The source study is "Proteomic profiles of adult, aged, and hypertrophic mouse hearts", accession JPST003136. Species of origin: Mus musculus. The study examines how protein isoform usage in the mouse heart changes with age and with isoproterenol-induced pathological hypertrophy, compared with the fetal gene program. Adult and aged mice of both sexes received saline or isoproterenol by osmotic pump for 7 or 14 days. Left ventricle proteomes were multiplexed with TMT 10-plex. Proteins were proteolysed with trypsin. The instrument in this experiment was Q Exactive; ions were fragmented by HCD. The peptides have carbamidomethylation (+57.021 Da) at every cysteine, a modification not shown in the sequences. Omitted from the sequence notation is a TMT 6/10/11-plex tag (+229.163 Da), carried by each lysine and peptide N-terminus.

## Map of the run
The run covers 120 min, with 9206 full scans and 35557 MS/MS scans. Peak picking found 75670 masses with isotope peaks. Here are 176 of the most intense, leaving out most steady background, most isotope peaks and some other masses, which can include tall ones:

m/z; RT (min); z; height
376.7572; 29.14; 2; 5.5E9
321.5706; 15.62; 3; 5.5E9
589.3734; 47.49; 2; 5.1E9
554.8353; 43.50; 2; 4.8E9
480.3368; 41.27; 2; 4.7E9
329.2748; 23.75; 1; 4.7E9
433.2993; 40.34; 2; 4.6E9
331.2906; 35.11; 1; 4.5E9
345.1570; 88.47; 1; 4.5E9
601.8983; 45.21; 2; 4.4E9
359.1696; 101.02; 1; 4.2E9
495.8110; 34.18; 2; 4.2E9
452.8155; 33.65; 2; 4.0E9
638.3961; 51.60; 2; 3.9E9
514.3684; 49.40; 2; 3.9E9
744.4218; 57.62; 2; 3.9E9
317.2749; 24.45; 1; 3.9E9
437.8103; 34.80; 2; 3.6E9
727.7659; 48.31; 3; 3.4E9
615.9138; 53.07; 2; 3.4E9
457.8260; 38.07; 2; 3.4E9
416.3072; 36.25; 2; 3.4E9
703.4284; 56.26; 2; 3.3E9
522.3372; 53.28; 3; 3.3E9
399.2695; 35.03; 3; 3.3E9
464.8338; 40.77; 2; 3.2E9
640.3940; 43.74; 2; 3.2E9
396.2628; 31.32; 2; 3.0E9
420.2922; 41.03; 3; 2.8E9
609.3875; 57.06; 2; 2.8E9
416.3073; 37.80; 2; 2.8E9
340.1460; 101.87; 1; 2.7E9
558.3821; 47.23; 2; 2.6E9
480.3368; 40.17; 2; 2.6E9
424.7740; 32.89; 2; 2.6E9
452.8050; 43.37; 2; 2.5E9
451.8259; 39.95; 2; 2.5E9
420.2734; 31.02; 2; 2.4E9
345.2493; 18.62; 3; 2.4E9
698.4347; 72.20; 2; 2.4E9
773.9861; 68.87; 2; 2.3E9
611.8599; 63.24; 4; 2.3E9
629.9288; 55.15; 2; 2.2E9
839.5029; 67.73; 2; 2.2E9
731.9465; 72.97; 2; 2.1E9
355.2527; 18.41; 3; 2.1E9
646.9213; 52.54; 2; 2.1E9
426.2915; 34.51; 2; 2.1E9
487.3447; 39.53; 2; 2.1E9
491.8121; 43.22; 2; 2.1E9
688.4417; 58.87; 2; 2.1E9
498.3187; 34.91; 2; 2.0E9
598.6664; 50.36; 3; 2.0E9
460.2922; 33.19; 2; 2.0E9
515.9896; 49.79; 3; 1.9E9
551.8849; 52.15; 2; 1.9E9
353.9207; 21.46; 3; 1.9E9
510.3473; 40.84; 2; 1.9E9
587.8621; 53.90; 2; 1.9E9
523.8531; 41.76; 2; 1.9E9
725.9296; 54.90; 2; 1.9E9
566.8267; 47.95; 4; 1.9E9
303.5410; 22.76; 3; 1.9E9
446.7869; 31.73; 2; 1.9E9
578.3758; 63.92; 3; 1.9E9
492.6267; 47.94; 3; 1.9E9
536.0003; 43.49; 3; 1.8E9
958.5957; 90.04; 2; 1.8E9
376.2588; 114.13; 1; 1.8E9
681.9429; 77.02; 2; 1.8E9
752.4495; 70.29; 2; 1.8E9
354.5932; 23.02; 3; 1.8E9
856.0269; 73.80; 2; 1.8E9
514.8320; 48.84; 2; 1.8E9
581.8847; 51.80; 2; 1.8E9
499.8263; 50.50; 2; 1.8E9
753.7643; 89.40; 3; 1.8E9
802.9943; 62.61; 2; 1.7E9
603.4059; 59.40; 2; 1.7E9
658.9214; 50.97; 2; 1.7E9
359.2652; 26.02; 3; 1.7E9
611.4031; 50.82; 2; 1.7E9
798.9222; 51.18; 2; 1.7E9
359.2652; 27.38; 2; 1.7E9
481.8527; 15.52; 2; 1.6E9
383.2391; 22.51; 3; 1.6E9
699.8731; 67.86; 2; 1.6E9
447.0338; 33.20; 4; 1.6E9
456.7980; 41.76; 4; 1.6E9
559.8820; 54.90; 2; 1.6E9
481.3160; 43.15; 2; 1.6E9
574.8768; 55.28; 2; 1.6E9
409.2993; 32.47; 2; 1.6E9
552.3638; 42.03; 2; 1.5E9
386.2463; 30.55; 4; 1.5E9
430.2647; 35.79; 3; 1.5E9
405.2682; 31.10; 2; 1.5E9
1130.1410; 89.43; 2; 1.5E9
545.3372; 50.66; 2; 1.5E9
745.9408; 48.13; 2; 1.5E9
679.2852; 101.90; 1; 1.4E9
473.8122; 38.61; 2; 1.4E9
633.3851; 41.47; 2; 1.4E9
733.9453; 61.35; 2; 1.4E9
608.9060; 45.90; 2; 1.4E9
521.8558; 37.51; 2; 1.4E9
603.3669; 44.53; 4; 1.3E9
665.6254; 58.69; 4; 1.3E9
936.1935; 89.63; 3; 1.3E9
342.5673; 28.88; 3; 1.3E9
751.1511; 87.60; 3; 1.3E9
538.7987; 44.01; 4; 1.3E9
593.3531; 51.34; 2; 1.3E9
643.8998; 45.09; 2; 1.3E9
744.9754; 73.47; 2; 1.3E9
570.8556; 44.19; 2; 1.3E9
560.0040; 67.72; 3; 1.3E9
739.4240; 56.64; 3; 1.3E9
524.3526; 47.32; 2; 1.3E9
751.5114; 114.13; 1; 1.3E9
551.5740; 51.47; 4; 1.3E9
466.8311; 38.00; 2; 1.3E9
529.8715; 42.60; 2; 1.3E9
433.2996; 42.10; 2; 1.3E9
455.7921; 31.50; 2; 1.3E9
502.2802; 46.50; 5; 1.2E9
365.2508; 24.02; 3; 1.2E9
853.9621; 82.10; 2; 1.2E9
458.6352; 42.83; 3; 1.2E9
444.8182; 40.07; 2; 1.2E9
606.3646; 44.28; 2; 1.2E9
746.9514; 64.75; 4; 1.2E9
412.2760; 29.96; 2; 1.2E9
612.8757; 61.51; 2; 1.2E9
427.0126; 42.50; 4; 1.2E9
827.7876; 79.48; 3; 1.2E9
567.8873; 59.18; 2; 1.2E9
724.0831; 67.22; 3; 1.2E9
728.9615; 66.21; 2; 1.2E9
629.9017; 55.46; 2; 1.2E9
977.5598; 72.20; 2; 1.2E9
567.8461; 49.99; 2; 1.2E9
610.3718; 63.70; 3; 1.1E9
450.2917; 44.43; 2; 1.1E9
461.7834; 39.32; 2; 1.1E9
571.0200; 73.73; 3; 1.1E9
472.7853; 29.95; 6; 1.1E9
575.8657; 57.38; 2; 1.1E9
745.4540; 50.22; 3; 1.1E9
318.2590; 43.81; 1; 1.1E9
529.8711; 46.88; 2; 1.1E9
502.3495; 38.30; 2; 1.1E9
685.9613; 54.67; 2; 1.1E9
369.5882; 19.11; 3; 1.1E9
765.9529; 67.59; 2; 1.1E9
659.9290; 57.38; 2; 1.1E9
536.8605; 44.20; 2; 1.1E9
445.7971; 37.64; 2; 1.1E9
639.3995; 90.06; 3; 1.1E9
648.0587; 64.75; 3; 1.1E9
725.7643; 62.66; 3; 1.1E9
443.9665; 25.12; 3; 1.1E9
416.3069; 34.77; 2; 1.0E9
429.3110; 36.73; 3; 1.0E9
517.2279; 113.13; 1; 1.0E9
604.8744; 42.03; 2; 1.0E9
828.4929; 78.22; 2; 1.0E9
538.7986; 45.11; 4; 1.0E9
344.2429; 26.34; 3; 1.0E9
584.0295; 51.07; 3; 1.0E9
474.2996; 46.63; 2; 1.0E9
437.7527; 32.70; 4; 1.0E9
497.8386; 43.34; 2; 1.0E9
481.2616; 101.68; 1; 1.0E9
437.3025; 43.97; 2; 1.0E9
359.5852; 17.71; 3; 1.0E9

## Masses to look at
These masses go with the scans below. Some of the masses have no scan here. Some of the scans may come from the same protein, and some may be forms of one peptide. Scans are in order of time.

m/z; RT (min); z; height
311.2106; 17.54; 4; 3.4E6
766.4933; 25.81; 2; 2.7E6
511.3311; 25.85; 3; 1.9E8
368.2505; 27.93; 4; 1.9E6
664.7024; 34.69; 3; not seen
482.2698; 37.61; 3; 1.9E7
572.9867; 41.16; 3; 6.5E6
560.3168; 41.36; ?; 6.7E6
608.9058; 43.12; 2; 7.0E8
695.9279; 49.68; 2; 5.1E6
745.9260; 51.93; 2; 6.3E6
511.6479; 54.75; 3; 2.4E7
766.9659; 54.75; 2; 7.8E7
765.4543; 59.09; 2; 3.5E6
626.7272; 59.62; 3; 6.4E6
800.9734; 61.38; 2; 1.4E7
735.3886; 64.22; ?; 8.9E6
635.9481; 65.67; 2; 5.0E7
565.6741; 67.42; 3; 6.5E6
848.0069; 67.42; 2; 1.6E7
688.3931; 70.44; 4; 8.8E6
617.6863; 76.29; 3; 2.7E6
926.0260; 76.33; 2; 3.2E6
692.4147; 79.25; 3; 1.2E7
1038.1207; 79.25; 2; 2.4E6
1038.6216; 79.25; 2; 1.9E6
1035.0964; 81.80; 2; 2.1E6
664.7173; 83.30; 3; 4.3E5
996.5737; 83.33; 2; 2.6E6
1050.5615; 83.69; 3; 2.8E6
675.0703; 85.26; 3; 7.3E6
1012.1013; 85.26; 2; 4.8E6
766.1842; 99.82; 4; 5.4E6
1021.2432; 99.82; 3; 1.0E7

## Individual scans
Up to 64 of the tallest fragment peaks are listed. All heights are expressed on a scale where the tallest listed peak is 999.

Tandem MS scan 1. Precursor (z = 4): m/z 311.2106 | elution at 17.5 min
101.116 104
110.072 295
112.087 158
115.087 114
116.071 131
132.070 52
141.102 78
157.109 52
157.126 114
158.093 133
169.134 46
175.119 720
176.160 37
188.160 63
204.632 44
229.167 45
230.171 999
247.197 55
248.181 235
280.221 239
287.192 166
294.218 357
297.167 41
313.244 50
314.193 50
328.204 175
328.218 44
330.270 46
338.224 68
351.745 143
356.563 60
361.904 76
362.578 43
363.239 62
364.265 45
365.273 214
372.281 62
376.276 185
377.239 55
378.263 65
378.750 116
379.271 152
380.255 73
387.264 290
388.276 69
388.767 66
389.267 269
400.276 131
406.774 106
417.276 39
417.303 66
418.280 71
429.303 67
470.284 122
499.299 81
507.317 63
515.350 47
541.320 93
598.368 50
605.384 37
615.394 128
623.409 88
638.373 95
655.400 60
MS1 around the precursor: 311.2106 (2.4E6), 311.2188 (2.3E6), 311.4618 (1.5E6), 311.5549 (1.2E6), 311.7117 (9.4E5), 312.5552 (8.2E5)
Explained peaks:
175.119 → y1 +R
655.400 → y6
328.204 → y6 2+
294.218 → b1 2+ +K
378.263 → b3 2+ +PA
406.774 → b4 2+ +G
157.109 → y1-H2O
158.093 → y1-NH3
314.193 → y2-NH3
470.284 → y4-NH3
541.320 → y5-NH3
638.373 → y6-NH3
112.087 → R-NH3 immonium
230.171 → tag ion
ID: KPAGVRR
Estimated confidence: 0.95

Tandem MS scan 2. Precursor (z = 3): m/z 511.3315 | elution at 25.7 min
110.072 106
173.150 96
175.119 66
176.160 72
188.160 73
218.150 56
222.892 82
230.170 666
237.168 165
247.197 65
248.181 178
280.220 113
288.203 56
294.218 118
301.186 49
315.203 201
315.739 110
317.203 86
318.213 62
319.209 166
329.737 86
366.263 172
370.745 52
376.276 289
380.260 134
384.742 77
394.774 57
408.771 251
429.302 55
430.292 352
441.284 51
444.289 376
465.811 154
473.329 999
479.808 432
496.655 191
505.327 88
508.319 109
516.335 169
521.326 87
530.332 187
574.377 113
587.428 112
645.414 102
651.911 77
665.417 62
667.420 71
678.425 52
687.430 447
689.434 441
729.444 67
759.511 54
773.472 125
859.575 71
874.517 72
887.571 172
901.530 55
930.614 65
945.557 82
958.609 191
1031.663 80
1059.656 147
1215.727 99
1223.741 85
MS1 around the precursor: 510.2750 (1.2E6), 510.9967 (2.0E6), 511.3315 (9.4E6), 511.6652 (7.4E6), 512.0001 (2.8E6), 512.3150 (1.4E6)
Explained peaks:
376.276 → y1 +K
473.329 → y2 +P
237.168 → y2 2+
574.377 → y3 +T
645.414 → y4 +A
773.472 → y6 +GA
874.517 → y7 +T
945.557 → y8 +A
587.428 → b1 +K
294.218 → b1 2+
329.737 → b2 2+ +A
759.511 → b3 +T
380.260 → b3 2+
408.771 → b4 2+ +G
887.571 → b5 +A
444.289 → b5 2+
958.609 → b6 +A
479.808 → b6 2+
1059.656 → b7 +T
530.332 → b7 2+
521.326 → b7-H2O 2+
859.575 → a5
930.614 → a6
1031.663 → a7
505.327 → parent-H2O 3+
230.170 → tag ion
ID: KATGAATPK
Estimated confidence: 0.99

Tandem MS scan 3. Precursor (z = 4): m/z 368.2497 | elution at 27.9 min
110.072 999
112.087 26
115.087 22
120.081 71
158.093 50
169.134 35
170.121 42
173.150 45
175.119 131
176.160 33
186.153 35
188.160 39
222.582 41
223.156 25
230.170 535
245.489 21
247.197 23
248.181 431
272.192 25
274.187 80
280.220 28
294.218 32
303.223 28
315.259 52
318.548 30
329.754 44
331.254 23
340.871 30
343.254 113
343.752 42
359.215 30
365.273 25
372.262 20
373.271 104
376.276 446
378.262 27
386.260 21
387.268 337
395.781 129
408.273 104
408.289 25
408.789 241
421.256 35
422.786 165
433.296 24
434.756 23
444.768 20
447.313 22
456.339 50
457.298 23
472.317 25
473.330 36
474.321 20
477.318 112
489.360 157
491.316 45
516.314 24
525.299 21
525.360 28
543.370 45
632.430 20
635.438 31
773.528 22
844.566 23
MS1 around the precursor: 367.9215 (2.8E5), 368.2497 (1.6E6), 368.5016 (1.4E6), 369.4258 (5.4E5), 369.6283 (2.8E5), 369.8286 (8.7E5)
Explained peaks:
376.276 → y1 +K
489.360 → y2 +I
175.119 → y4 4+ +AH
294.218 → b1 2+ +K
343.752 → b2 2+ +V
773.528 → b3 +S
387.268 → b3 2+
844.566 → b4 +A
422.786 → b4 2+
491.316 → b5 2+ +H
378.262 → b3-H2O 2+
110.072 → H immonium
230.170 → tag ion
ID: KVSAHIK
Estimated confidence: 0.99

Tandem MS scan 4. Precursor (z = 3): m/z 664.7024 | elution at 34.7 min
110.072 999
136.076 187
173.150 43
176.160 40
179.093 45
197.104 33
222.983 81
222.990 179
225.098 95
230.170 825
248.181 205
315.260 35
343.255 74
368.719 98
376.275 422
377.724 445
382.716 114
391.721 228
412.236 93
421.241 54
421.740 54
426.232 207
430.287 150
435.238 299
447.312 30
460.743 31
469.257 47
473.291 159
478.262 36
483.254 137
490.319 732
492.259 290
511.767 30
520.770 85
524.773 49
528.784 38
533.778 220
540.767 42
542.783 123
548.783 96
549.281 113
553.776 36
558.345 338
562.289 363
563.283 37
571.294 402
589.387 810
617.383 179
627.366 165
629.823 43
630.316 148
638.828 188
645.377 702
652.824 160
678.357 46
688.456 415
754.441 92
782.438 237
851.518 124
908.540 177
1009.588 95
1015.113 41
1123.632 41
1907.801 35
Explained peaks:
376.275 → y1 +K
490.319 → y2 +N
589.387 → y3 +V
688.456 → y4 +V
851.518 → y5 +Y
908.540 → y6 +G
1009.588 → y7 +T
1123.632 → y8 +N
343.255 → b1 +L
430.287 → b2 +S
558.345 → b3 +Q
645.377 → b4 +S
782.438 → b5 +H
391.721 → b5 2+
435.238 → b6 2+ +S
492.259 → b7 2+ +N
542.783 → b8 2+ +T
571.294 → b9 2+ +G
652.824 → b10 2+ +Y
473.291 → y2-NH3
627.366 → b4-H2O
382.716 → b5-H2O 2+
426.232 → b6-H2O 2+
483.254 → b7-H2O 2+
533.778 → b8-H2O 2+
562.289 → b9-H2O 2+
315.260 → a1
617.383 → a4
754.441 → a5
197.104 → int(SH-CO)
225.098 → int(SH)
110.072 → H immonium
136.076 → Y immonium
230.170 → tag ion
ID: LSQSHSNTGYVVNK
Estimated confidence: 0.99

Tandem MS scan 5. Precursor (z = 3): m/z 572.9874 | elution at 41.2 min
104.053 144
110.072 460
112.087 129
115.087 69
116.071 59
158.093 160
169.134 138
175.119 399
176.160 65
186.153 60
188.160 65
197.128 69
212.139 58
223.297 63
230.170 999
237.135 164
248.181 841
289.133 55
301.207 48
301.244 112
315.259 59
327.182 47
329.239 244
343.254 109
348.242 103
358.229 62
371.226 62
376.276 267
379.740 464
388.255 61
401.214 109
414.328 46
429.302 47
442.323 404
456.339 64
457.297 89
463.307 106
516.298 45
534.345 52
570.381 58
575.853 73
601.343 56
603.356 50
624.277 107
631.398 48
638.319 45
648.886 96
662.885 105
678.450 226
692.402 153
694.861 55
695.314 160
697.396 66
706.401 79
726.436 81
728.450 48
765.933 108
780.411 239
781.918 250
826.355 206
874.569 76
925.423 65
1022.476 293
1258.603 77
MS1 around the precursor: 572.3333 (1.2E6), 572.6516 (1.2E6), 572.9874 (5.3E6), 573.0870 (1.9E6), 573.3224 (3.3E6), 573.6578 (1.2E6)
Explained peaks:
175.119 → y1 +R
624.277 → y6
695.314 → y7 +A
826.355 → y8 +M
925.423 → y9 +V
1022.476 → y10 +P
638.319 → y12 2+ +PR
694.861 → y13 2+ +I
329.239 → b1 +V
442.323 → b2 +I
348.242 → b4 2+ +PR
575.853 → b9 2+
662.885 → b11 2+ +SS
706.401 → b12 2+ +S
158.093 → y1-NH3
289.133 → y2-NH3
1258.603 → y12-NH3
678.450 → b4-NH3
388.255 → b5-NH3 2+
874.569 → b6-NH3
697.396 → b12-H2O 2+
301.244 → a1
414.328 → a2
104.053 → M immonium
112.087 → R-NH3 immonium
230.170 → tag ion
ID: VIPRPVMAGSSSMR
Estimated confidence: 0.99

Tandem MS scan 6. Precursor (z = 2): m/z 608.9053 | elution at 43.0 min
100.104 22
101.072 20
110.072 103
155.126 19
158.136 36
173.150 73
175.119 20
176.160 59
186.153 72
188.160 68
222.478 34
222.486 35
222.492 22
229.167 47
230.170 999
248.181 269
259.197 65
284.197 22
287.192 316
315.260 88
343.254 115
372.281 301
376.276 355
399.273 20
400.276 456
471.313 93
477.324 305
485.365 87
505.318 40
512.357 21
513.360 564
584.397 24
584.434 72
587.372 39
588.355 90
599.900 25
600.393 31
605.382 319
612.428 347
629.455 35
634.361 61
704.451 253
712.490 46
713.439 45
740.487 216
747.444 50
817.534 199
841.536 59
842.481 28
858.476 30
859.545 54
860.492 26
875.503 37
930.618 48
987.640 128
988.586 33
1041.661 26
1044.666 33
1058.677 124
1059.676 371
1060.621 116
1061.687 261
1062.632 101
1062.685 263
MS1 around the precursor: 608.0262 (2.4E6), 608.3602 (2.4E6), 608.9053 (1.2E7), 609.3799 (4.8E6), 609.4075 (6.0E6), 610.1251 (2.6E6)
Explained peaks:
376.276 → y1 +K
477.324 → y2 +T
605.382 → y3 +Q
704.451 → y4 +V
817.534 → y5 +L
930.618 → y6 +I
287.192 → b1 +G
400.276 → b2 +I
513.360 → b3 +L
612.428 → b4 +V
740.487 → b5 +Q
841.536 → b6 +T
587.372 → y3-H2O
588.355 → y3-NH3
259.197 → a1
372.281 → a2
485.365 → a3
584.434 → a4
712.490 → a5
599.900 → parent-H2O 2+
600.393 → parent-NH3 2+
101.072 → Q immonium
230.170 → tag ion
ID: GILVQTK
Estimated confidence: 0.99

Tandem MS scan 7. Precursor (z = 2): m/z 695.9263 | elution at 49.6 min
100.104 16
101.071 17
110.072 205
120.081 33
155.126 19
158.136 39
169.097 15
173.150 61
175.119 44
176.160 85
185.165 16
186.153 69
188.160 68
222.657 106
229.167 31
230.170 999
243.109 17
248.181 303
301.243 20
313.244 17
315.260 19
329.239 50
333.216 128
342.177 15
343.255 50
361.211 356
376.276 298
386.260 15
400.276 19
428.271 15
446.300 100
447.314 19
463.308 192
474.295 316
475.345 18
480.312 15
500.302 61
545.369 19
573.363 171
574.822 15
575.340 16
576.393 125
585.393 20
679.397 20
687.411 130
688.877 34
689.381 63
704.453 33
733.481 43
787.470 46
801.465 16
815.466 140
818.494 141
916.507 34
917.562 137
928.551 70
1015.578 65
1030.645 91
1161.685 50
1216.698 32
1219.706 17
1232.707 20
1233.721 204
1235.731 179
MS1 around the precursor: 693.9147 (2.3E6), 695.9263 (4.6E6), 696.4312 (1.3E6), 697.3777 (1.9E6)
Explained peaks:
376.276 → y1 +K
463.308 → y2 +S
576.393 → y3 +L
704.453 → y4 +Q
818.494 → y5 +N
917.562 → y6 +V
1030.645 → y7 +I
361.211 → b1 +M
474.295 → b2 +I
573.363 → b3 +V
687.411 → b4 +N
815.466 → b5 +Q
928.551 → b6 +L
1015.578 → b7 +S
801.465 → y5-NH3
333.216 → a1
446.300 → a2
545.369 → a3
787.470 → a5
243.109 → int(NQ)
342.177 → int(VNQ)
101.071 → Q immonium
230.170 → tag ion
ID: MIVNQLSK
Estimated confidence: 0.99

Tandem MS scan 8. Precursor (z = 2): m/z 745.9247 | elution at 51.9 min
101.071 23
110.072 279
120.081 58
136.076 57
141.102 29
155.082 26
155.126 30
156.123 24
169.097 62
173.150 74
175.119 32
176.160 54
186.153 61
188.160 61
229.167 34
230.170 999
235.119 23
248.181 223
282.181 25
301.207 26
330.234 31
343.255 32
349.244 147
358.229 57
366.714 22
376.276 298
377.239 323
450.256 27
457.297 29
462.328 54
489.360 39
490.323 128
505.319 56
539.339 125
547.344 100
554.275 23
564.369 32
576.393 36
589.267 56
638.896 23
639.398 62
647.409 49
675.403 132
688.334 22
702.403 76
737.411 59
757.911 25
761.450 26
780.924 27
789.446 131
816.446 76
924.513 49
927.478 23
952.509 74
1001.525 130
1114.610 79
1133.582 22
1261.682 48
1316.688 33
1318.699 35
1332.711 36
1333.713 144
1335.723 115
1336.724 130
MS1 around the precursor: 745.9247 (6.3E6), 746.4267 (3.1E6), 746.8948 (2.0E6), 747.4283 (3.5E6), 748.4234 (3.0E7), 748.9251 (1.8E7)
Explained peaks:
376.276 → y1 +K
539.339 → y2 +Y
702.403 → y3 +Y
816.446 → y4 +N
1001.525 → y6 +GQ
1114.610 → y7 +L
377.239 → b1 +F
490.323 → b2 +L
547.344 → b3 +G
675.403 → b4 +Q
789.446 → b5 +N
952.509 → b6 +Y
927.478 → y5-NH3
349.244 → a1
462.328 → a2
647.409 → a4
761.450 → a5
924.513 → a6
737.411 → parent-NH3 2+
101.071 → Q immonium
120.081 → F immonium
136.076 → Y immonium
230.170 → tag ion
ID: FLGQNYYK
Estimated confidence: 0.99

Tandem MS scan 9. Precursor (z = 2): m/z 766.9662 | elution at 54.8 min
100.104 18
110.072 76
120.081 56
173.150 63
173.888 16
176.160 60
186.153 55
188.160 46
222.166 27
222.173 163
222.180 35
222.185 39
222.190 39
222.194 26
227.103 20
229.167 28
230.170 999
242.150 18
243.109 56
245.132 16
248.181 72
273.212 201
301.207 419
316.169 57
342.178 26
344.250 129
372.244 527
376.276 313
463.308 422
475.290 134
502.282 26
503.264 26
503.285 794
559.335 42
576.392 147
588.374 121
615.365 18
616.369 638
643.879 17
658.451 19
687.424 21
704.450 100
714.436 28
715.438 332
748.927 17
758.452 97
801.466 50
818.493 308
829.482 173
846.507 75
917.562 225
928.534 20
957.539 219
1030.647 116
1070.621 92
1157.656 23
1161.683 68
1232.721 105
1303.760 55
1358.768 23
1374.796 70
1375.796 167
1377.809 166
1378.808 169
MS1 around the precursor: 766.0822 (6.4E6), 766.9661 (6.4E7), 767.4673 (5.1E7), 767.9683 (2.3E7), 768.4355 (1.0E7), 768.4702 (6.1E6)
Against scan 7, the neutral mass is about 142.08 Da heavier. The peaks in common include scan 7's y1, y2, y3, y4, y5, y6 and y7. Shifted by that mass: scan 7's b1 to 503.285 (b3 here), b2 to 616.369 (b4 here), b3 to 715.438 (b5 here), b4 to 829.482 (b6 here), b5 to 957.539 (b7 here).
Explained peaks:
376.276 → y1 +K
463.308 → y2 +S
576.392 → y3 +L
704.450 → y4 +Q
818.493 → y5 +N
917.562 → y6 +V
1030.647 → y7 +I
1161.683 → y8 +M
1232.721 → y9 +A
301.207 → b1 +A
372.244 → b2 +A
503.285 → b3 +M
616.369 → b4 +I
715.438 → b5 +V
829.482 → b6 +N
957.539 → b7 +Q
1070.621 → b8 +L
1157.656 → b9 +S
687.424 → y4-NH3
801.466 → y5-NH3
273.212 → a1
344.250 → a2
475.290 → a3
588.374 → a4
758.452 → parent-NH3 2+
242.150 → int(QL)
243.109 → int(NQ)
245.132 → int(MI)
316.169 → int(AMI)
342.178 → int(VNQ)
230.170 → tag ion
ID: AAMIVNQLSK
Estimated confidence: 0.99

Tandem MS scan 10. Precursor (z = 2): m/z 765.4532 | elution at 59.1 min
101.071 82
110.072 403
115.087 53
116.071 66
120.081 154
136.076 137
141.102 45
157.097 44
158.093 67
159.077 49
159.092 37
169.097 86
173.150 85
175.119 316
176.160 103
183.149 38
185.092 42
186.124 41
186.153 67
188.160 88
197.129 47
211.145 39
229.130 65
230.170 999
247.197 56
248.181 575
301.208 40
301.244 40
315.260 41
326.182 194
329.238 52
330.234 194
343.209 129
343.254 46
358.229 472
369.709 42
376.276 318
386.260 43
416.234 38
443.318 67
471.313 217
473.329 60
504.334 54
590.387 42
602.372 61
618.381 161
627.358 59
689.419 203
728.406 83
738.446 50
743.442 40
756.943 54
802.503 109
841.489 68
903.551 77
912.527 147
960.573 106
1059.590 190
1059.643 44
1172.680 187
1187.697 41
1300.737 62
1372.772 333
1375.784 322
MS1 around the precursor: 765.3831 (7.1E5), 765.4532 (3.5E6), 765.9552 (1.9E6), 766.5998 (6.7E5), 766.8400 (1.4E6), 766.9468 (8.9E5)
Explained peaks:
175.119 → y1 +R
343.209 → y3 +PA
627.358 → y6 +GVQ
728.406 → y7 +T
841.489 → y8 +L
912.527 → y9 +A
1059.590 → y10 +F
1172.680 → y11 +L
358.229 → b1 +Q
471.313 → b2 +L
618.381 → b3 +F
689.419 → b4 +A
802.503 → b5 +L
903.551 → b6 +T
960.573 → b7 +G
1059.643 → b8 +V
1187.697 → b9 +Q
158.093 → y1-NH3
229.130 → y2-NH3
326.182 → y3-NH3
330.234 → a1
443.318 → a2
590.387 → a3
756.943 → parent-NH3 2+
141.102 → int(PA-CO)
157.097 → int(GV)
159.077 → int(TG)
169.097 → int(PA)
101.071 → Q immonium
120.081 → F immonium
230.170 → tag ion
ID: QLFALTGVQPAR
Estimated confidence: 0.99

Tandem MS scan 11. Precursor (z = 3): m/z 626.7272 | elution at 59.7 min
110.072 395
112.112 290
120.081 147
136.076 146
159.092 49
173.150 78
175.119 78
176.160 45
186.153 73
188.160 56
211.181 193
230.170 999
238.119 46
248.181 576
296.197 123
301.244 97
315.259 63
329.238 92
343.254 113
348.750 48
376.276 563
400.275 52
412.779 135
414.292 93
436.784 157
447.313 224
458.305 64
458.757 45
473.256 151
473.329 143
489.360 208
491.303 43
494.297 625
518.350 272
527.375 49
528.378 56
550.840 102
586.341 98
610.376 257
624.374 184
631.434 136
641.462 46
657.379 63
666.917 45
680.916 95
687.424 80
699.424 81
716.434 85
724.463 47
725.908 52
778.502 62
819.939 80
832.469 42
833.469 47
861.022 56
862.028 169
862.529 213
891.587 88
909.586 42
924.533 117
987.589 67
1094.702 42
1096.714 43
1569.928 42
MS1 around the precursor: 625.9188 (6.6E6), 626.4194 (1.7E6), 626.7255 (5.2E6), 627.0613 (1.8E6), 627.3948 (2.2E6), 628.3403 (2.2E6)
Explained peaks:
376.276 → y1 +K
447.313 → y2 +A
518.350 → y3 +A
631.434 → y4 +L
778.502 → y5 +F
891.587 → y6 +L
400.275 → b2 +GL
436.784 → b4 2+ +KD
987.589 → b5 +D
494.297 → b5 2+
550.840 → b6 2+ +L
624.374 → b7 2+ +F
680.916 → b8 2+ +L
716.434 → b9 2+ +A
120.081 → F immonium
230.170 → tag ion
ID: GLKDDLFLAAK
Estimated confidence: 0.98

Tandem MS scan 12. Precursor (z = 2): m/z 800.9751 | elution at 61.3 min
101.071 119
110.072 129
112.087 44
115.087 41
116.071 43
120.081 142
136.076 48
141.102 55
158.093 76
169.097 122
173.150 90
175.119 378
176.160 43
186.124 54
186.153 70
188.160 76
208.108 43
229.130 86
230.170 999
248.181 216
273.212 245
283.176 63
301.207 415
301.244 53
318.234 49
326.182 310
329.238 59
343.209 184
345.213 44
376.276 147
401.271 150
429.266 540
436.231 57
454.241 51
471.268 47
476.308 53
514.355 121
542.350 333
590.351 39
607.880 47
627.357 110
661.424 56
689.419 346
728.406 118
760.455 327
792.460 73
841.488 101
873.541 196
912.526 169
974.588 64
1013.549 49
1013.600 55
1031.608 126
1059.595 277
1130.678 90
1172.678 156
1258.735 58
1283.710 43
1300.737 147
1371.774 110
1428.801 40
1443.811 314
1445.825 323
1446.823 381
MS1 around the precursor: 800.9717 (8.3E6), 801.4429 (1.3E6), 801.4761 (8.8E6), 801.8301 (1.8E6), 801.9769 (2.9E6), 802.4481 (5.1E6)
Against scan 10, the neutral mass is about 71.04 Da heavier. Shared peaks include that scan's y1, y3, y6, y7, y8, y9, y10 and y11. Moved by the same mass: that scan's b1 to 429.266 (b2 here), b2 to 542.350 (b3 here), b3 to 689.419 (b4 here), b4 to 760.455 (b5 here), b5 to 873.541 (b6 here).
Explained peaks:
175.119 → y1 +R
343.209 → y3 +PA
471.268 → y4 +Q
627.357 → y6 +GV
728.406 → y7 +T
841.488 → y8 +L
912.526 → y9 +A
1059.595 → y10 +F
1172.678 → y11 +L
1300.737 → y12 +Q
301.207 → b1 +A
429.266 → b2 +Q
542.350 → b3 +L
689.419 → b4 +F
760.455 → b5 +A
873.541 → b6 +L
974.588 → b7 +T
1031.608 → b8 +G
1130.678 → b9 +V
1258.735 → b10 +Q
158.093 → y1-NH3
229.130 → y2-NH3
326.182 → y3-NH3
454.241 → y4-NH3
1283.710 → y12-NH3
1013.600 → b8-H2O
273.212 → a1
401.271 → a2
514.355 → a3
661.424 → a4
792.460 → parent-NH3 2+
141.102 → int(PA-CO)
169.097 → int(PA)
101.071 → Q immonium
112.087 → R-NH3 immonium
120.081 → F immonium
230.170 → tag ion
ID: AQLFALTGVQPAR
Estimated confidence: 0.99

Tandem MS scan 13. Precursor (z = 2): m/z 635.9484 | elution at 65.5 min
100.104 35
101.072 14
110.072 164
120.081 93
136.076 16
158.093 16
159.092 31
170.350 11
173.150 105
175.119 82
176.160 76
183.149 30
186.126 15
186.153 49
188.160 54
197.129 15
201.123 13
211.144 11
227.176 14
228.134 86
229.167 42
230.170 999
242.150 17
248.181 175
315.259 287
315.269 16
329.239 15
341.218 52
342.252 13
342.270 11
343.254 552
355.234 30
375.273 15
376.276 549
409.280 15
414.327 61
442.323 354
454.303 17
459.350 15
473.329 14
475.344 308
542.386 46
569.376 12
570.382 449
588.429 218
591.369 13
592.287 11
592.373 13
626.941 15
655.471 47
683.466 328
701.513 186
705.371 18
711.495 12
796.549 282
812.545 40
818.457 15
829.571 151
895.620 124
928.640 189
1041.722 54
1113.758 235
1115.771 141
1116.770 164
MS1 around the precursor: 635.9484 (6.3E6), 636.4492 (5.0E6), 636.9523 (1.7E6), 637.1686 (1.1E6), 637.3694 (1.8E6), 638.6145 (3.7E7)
Explained peaks:
376.276 → y1 +K
475.344 → y2 +V
588.429 → y3 +L
701.513 → y4 +L
829.571 → y5 +Q
928.640 → y6 +V
343.254 → b1 +L
442.323 → b2 +V
570.382 → b3 +Q
683.466 → b4 +L
796.549 → b5 +L
895.620 → b6 +V
812.545 → y5-NH3
315.259 → a1
414.327 → a2
542.386 → a3
655.471 → a4
626.941 → parent-H2O 2+
227.176 → int(LL)
228.134 → int(VQ)
242.150 → int(QL)
341.218 → int(VQL)
355.234 → int(QLL)
454.303 → int(VQLL)
101.072 → Q immonium
230.170 → tag ion
ID: LVQLLVK
Estimated confidence: 0.99

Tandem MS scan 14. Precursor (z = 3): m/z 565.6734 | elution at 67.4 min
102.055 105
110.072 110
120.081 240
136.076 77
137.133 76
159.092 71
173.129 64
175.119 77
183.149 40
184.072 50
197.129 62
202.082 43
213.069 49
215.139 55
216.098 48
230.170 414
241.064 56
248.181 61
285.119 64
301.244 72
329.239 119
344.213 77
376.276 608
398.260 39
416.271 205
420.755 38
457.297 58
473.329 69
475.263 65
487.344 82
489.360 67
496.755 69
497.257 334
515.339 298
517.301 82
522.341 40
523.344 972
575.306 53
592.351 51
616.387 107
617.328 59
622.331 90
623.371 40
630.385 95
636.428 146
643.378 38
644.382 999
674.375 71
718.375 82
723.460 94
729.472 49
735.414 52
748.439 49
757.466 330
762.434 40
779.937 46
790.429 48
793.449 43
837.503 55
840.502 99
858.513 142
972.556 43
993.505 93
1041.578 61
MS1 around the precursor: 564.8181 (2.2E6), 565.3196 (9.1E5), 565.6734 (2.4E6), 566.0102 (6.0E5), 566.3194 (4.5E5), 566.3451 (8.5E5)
Explained peaks:
376.276 → y1 +K
523.344 → y2 +F
636.428 → y3 +L
723.460 → y4 +S
837.503 → y5 +N
329.239 → b1 +V
416.271 → b2 +S
515.339 → b3 +V
644.382 → b4 +E
757.466 → b5 +L
858.513 → b6 +T
972.556 → b7 +N
398.260 → b2-H2O
840.502 → b6-H2O
1041.578 → b8-H2O
301.244 → a1
487.344 → a3
616.387 → a4
729.472 → a5
184.072 → int(NS-H2O)
197.129 → int(LT-H2O)
202.082 → int(NS)
215.139 → int(LT)
216.098 → int(TN)
102.055 → E immonium
120.081 → F immonium
230.170 → tag ion
ID: VSVELTNSLFK
Estimated confidence: 0.99

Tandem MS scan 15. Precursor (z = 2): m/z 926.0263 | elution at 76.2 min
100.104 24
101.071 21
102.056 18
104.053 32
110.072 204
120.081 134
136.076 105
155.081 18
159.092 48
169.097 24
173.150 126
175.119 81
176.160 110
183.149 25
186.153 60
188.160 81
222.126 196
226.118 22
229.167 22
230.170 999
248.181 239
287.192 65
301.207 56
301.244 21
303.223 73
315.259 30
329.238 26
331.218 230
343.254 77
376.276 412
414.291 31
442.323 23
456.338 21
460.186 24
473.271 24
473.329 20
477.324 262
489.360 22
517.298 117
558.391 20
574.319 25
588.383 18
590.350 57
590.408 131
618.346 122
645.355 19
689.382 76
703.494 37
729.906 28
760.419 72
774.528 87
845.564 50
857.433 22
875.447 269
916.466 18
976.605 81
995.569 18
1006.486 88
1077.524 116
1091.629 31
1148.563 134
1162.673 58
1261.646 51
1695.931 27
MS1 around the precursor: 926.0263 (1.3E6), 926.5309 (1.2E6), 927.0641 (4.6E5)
Explained peaks:
376.276 → y1 +K
477.324 → y2 +T
590.408 → y3 +I
703.494 → y4 +L
774.528 → y5 +A
845.564 → y6 +A
976.605 → y7 +M
1091.629 → y8 +D
1162.673 → y9 +A
331.218 → b1 +T
517.298 → b2 +W
618.346 → b3 +T
689.382 → b4 +A
760.419 → b5 +A
875.447 → b6 +D
1006.486 → b7 +M
1077.524 → b8 +A
1148.563 → b9 +A
1261.646 → b10 +L
857.433 → b6-H2O
303.223 → a1
590.350 → a3
104.053 → M immonium
159.092 → W immonium
230.170 → tag ion
ID: TWTAADMAALITK
Estimated confidence: 0.99

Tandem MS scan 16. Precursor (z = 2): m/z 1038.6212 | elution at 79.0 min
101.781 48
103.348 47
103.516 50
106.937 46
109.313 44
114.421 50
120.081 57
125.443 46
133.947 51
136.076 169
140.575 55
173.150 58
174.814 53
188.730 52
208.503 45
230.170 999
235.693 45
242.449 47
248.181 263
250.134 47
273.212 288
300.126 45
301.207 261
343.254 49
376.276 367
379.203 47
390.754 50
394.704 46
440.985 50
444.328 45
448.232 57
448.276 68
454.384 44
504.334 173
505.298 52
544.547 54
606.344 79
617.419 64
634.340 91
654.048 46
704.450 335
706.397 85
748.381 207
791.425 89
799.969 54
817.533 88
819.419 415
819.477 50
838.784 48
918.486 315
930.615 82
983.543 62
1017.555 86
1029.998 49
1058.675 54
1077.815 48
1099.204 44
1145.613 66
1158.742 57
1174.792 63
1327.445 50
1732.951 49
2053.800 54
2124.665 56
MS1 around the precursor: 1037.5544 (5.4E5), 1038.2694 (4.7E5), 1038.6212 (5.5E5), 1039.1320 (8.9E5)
Explained peaks:
376.276 → y1 +K
504.334 → y2 +Q
617.419 → y3 +L
704.450 → y4 +S
817.533 → y5 +I
930.615 → y6 +L
1058.675 → y7 +Q
301.207 → b1 +A
448.276 → b2 +F
505.298 → b3 +G
634.340 → b4 +E
748.381 → b5 +N
819.419 → b6 +A
918.486 → b7 +V
1017.555 → b8 +V
1145.613 → b9 +Q
273.212 → a1
606.344 → a4
791.425 → a6
120.081 → F immonium
230.170 → tag ion
ID: AFGENAVVQLISLQK picked at isotope +1
Estimated confidence: 0.99

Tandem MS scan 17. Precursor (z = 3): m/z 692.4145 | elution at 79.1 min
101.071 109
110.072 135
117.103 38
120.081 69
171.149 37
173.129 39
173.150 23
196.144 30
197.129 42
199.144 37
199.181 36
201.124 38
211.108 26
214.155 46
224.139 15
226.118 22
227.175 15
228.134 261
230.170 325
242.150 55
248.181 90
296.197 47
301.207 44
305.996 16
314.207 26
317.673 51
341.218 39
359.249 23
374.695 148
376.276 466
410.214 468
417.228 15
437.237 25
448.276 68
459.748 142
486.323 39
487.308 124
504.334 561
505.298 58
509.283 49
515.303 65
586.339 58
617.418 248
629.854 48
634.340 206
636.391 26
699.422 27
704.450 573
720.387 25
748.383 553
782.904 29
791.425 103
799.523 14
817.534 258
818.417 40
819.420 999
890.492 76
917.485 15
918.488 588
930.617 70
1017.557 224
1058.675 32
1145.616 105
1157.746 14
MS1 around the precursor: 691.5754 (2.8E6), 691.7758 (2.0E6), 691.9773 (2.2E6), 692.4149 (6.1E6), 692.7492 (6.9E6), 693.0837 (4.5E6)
Explained peaks:
376.276 → y1 +K
504.334 → y2 +Q
617.418 → y3 +L
704.450 → y4 +S
817.534 → y5 +I
930.617 → y6 +L
1058.675 → y7 +Q
1157.746 → y8 +V
301.207 → b1 +A
448.276 → b2 +F
505.298 → b3 +G
634.340 → b4 +E
748.383 → b5 +N
819.420 → b6 +A
918.488 → b7 +V
1017.557 → b8 +V
1145.616 → b9 +Q
359.249 → y1-NH3
486.323 → y2-H2O
487.308 → y2-NH3
799.523 → y5-H2O
720.387 → a5
791.425 → a6
890.492 → a7
171.149 → int(VV-CO)
173.129 → int(IS-CO)
199.144 → int(VV)
199.181 → int(LI-CO)
201.124 → int(IS)
214.155 → int(QL-CO)
227.175 → int(LI)
228.134 → int(VQ)
242.150 → int(QL)
296.197 → int(LIS-H2O)
314.207 → int(LIS)
341.218 → int(VQL)
101.071 → Q immonium
120.081 → F immonium
230.170 → tag ion
ID: AFGENAVVQLISLQK
Estimated confidence: 0.99

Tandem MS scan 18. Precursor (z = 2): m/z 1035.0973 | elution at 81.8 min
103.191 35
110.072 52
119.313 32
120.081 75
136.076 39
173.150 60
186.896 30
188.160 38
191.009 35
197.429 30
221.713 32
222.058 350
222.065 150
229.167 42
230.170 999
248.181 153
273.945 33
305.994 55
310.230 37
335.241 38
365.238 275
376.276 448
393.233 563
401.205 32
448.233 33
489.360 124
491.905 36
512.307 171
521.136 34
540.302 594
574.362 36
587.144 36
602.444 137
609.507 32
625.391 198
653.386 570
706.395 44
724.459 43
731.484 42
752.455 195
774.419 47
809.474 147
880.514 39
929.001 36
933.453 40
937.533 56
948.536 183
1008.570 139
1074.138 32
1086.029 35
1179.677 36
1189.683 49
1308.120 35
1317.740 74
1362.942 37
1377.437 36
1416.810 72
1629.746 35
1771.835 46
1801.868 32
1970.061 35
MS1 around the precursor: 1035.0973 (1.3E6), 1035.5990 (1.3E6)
Explained peaks:
376.276 → y1 +K
489.360 → y2 +L
602.444 → y3 +L
731.484 → y4 +E
948.536 → y6 +GC
1189.683 → y9 +GAI
1317.740 → y11 +GA
1416.810 → y12 +V
393.233 → b1 +Y
540.302 → b2 +F
653.386 → b3 +L
752.455 → b4 +V
809.474 → b5 +G
880.514 → b6 +A
937.533 → b7 +G
1008.570 → b8 +A
365.238 → a1
512.307 → a2
625.391 → a3
724.459 → a4
120.081 → F immonium
136.076 → Y immonium
230.170 → tag ion
ID: YFLVGAGAIGCELLK
Estimated confidence: 0.99

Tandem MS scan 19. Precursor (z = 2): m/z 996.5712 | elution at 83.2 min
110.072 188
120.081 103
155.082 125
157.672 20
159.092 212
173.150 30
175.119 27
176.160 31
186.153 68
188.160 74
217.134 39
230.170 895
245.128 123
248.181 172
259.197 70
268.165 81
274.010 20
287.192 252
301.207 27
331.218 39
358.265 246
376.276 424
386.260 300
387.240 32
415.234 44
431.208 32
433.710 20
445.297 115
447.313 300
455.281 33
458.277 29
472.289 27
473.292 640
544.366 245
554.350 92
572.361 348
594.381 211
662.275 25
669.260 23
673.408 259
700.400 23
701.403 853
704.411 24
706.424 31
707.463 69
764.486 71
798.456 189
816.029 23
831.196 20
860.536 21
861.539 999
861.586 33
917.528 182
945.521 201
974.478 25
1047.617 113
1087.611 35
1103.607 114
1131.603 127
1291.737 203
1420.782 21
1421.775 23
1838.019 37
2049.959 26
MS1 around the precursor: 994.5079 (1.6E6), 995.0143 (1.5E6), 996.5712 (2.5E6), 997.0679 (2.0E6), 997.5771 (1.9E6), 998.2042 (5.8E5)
Explained peaks:
376.276 → y1 +K
447.313 → y2 +A
594.381 → y3 +F
707.463 → y4 +L
764.486 → y5 +G
861.539 → y6 +P
1047.617 → y7 +W
1291.737 → y9 +PF
1420.782 → y10 +E
287.192 → b1 +G
386.260 → b2 +V
473.292 → b3 +S
572.361 → b4 +V
701.403 → b5 +E
798.456 → b6 +P
945.521 → b7 +F
1131.603 → b8 +W
455.281 → b3-H2O
554.350 → b4-H2O
259.197 → a1
358.265 → a2
445.297 → a3
544.366 → a4
673.408 → a5
917.528 → a7
1103.607 → a8
155.082 → int(PG)
217.134 → int(PF-CO)
245.128 → int(PF)
268.165 → int(PGL)
415.234 → int(PGLF)
431.208 → int(PFW)
120.081 → F immonium
159.092 → W immonium
230.170 → tag ion
1421.775 → y10 isotope
ID: GVSVEPFWPGLFAK
Estimated confidence: 0.99

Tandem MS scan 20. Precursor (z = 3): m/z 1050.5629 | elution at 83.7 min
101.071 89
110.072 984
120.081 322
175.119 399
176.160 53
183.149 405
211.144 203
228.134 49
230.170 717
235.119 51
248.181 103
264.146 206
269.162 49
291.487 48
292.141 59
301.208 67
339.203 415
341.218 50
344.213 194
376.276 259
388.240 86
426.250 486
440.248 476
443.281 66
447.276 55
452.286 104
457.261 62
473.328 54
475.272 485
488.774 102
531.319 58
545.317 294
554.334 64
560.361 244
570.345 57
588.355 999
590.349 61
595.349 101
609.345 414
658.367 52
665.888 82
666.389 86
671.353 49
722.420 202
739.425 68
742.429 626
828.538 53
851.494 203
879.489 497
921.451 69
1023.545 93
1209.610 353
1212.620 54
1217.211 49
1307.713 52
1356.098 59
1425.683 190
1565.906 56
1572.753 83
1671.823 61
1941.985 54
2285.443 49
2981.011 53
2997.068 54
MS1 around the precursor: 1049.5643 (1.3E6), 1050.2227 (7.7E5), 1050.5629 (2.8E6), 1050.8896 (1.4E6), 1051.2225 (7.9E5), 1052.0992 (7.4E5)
Explained peaks:
175.119 → y1 +R
722.420 → y6
1023.545 → y9 +VSD
1209.610 → y11 +GE
1425.683 → y13 +TD
1572.753 → y14 +F
1671.823 → y15 +V
301.208 → b1 +A
388.240 → b2 +S
475.272 → b3 +S
588.355 → b4 +I
742.429 → b6 +PG
879.489 → b7 +H
440.248 → b7 2+
488.774 → b8 2+ +P
545.317 → b9 2+ +L
609.345 → b10 2+ +Q
665.888 → b11 2+ +L
739.425 → b12 2+ +F
457.261 → b3-H2O
570.345 → b4-H2O
447.276 → a3
560.361 → a4
851.494 → a7
183.149 → int(IP-CO)
211.144 → int(IP)
235.119 → int(HP)
292.141 → int(PGH)
339.203 → int(PLQ)
452.286 → int(PLQL)
101.071 → Q immonium
110.072 → H immonium
120.081 → F immonium
230.170 → tag ion
666.389 → b11 2+ isotope
ID: ASSIPGHPLQLFVFTDGEVSDTFSVIR picked at isotope +1
Estimated confidence: 0.99

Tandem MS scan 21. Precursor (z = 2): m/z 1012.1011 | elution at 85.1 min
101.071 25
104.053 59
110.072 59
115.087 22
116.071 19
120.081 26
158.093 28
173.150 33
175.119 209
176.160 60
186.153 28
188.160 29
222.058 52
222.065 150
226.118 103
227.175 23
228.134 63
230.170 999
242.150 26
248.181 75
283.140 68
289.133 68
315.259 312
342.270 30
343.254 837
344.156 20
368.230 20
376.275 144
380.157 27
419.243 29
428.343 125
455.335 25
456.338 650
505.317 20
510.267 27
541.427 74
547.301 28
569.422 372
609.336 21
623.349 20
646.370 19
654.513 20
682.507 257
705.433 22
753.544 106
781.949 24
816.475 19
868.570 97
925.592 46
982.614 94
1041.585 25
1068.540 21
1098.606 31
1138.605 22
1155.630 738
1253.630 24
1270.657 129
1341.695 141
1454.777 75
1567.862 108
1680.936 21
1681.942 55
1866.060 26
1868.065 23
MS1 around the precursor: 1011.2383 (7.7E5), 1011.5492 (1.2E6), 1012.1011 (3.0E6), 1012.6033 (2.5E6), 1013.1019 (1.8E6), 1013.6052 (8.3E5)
Explained peaks:
175.119 → y1 +R
419.243 → y3 +IM
547.301 → y4 +Q
646.370 → y5 +V
816.475 → y7 +GL
1041.585 → y9 +PQ
1098.606 → y10 +G
1155.630 → y11 +G
1270.657 → y12 +N[Deamidated]
1341.695 → y13 +A
1454.777 → y14 +L
1567.862 → y15 +I
1680.936 → y16 +I
343.254 → b1 +L
456.338 → b2 +I
569.422 → b3 +I
682.507 → b4 +L
753.544 → b5 +A
868.570 → b6 +N[Deamidated]
925.592 → b7 +G
982.614 → b8 +G
158.093 → y1-NH3
289.133 → y2-NH3
1138.605 → y11-NH3
1253.630 → y12-NH3
315.259 → a1
428.343 → a2
541.427 → a3
654.513 → a4
226.118 → int(PQ)
227.175 → int(II)
228.134 → int(VQ)
242.150 → int(QI)
283.140 → int(GPQ)
623.349 → int(PQGLVQ)
101.071 → Q immonium
104.053 → M immonium
230.170 → tag ion
ID: LIILAN[Deamidated]GGPQGLVQIMR
Estimated confidence: 0.99

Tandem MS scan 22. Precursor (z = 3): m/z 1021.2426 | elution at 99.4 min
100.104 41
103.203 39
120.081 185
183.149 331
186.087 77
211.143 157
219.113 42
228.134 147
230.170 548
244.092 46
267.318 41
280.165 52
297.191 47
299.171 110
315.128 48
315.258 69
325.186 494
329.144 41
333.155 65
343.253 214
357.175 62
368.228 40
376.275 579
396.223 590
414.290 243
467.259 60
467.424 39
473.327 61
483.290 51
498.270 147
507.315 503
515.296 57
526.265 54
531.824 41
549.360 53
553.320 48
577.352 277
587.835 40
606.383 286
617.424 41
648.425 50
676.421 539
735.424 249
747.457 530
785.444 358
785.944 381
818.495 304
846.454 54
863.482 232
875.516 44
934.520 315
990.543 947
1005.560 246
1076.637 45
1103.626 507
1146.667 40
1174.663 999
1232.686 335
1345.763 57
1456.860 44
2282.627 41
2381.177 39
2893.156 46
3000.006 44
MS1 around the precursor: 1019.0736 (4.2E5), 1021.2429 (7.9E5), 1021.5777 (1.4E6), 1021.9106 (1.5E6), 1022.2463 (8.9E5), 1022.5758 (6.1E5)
Explained peaks:
376.275 → y1 +K
507.315 → y2 +M
606.383 → y3 +V
735.424 → y4 +E
863.482 → y5 +Q
934.520 → y6 +A
1005.560 → y7 +A
1232.686 → y10 +GGL
1345.763 → y11 +I
343.253 → b1 +L
414.290 → b2 +A
577.352 → b3 +Y
676.421 → b4 +V
747.457 → b5 +A
818.495 → b6 +A
875.516 → b7 +G
990.543 → b8 +D
1103.626 → b9 +L
1174.663 → b10 +A
846.454 → y5-NH3
315.258 → a1
549.360 → a3
648.425 → a4
1146.667 → a10
183.149 → int(PI-CO)
186.087 → int(NA)
211.143 → int(PI)
219.113 → int(AF)
228.134 → int(IN)
244.092 → int(AGD)
299.171 → int(INA)
315.128 → int(AAGD)
325.186 → int(PIN)
329.144 → int(AQE)
333.155 → int(NAF)
357.175 → int(QEV)
396.223 → int(APIN)
120.081 → F immonium
230.170 → tag ion
ID: LAYVAAGDLAPINAFIGGLAAQEVMK
Estimated confidence: 0.99

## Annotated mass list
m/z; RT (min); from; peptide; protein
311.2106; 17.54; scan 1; KPAGVRR; H1-2
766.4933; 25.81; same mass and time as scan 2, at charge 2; KATGAATPK; H1-2 (or a close relative)
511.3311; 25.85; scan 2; KATGAATPK; H1-2 (or a close relative)
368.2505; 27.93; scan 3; KVSAHIK; Cavin4
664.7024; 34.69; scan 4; LSQSHSNTGYVVNK; Cavin4
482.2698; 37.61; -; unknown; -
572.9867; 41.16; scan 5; VIPRPVMAGSSSMR; Vwa5a
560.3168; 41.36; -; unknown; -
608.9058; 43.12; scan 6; GILVQTK; H1-2
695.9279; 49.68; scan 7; MIVNQLSK; Jup
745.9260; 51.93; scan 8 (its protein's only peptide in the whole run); FLGQNYYK; Ampd3 (rests on one peptide)
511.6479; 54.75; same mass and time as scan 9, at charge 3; AAMIVNQLSK; Jup
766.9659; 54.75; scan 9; AAMIVNQLSK; Jup
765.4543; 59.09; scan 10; QLFALTGVQPAR; Usp14
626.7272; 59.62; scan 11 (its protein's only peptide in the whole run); GLKDDLFLAAK; Smyd1 (rests on one peptide)
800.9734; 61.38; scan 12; AQLFALTGVQPAR; Usp14
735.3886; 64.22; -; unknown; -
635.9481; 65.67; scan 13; LVQLLVK; Jup
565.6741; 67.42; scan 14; VSVELTNSLFK; Jup
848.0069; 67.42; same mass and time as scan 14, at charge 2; VSVELTNSLFK; Jup
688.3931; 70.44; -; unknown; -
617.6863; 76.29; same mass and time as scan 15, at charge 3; TWTAADMAALITK; H2-K1 (or a close relative)
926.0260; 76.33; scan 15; TWTAADMAALITK; H2-K1 (or a close relative)
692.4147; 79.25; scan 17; AFGENAVVQLISLQK; Vwa5a
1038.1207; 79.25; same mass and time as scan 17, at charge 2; AFGENAVVQLISLQK; Vwa5a
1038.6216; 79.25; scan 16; AFGENAVVQLISLQK picked at isotope +1; Vwa5a
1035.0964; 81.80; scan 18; YFLVGAGAIGCELLK; Uba1 (or a close relative)
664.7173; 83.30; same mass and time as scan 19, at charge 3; GVSVEPFWPGLFAK; Rplp1
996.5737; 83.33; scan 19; GVSVEPFWPGLFAK; Rplp1
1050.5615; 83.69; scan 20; ASSIPGHPLQLFVFTDGEVSDTFSVIR picked at isotope +1; Vwa5a
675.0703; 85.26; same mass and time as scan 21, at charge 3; LIILAN[Deamidated]GGPQGLVQIMR; Jup
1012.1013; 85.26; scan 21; LIILAN[Deamidated]GGPQGLVQIMR; Jup
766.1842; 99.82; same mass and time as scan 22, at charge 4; LAYVAAGDLAPINAFIGGLAAQEVMK; Uba1
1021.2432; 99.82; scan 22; LAYVAAGDLAPINAFIGGLAAQEVMK; Uba1

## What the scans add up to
- Scans 1, 2 and 6: 3 peptides of Histone H1.2 (H1-2, P15864). These scans cover residues 27-33, 91-97 and 140-148 of its 212 residues. 1 of the peptides could also come from a close relative.
- Scans 3 and 4: 2 peptides of Caveolae-associated protein 4 (Cavin4, A2AMM0). These scans cover residues 75-88 and 95-101 of its 362 residues.
- Scans 5, 16, 17 and 20: 3 peptides of von Willebrand factor A domain-containing protein 5A (Vwa5a, Q99KC8). These scans cover residues 379-405, 607-620 and 682-696 of its 793 residues.
- Scans 7, 9, 13, 14 and 21: 5 peptides of Junction plakoglobin (Jup, Q02257). These scans cover residues 162-171, 304-320, 527-533 and 664-674 of its 745 residues.
- Scans 10 and 12: 2 peptides of Ubiquitin carboxyl-terminal hydrolase 14 (Usp14, Q9JMA1). These scans cover residues 31-43 of its 493 residues.
- Scans 18 and 22: 2 peptides of Ubiquitin-like modifier-activating enzyme 1 (Uba1, Q02053). These scans cover residues 386-411 and 471-485 of its 1058 residues. 1 of the peptides could also come from a close relative.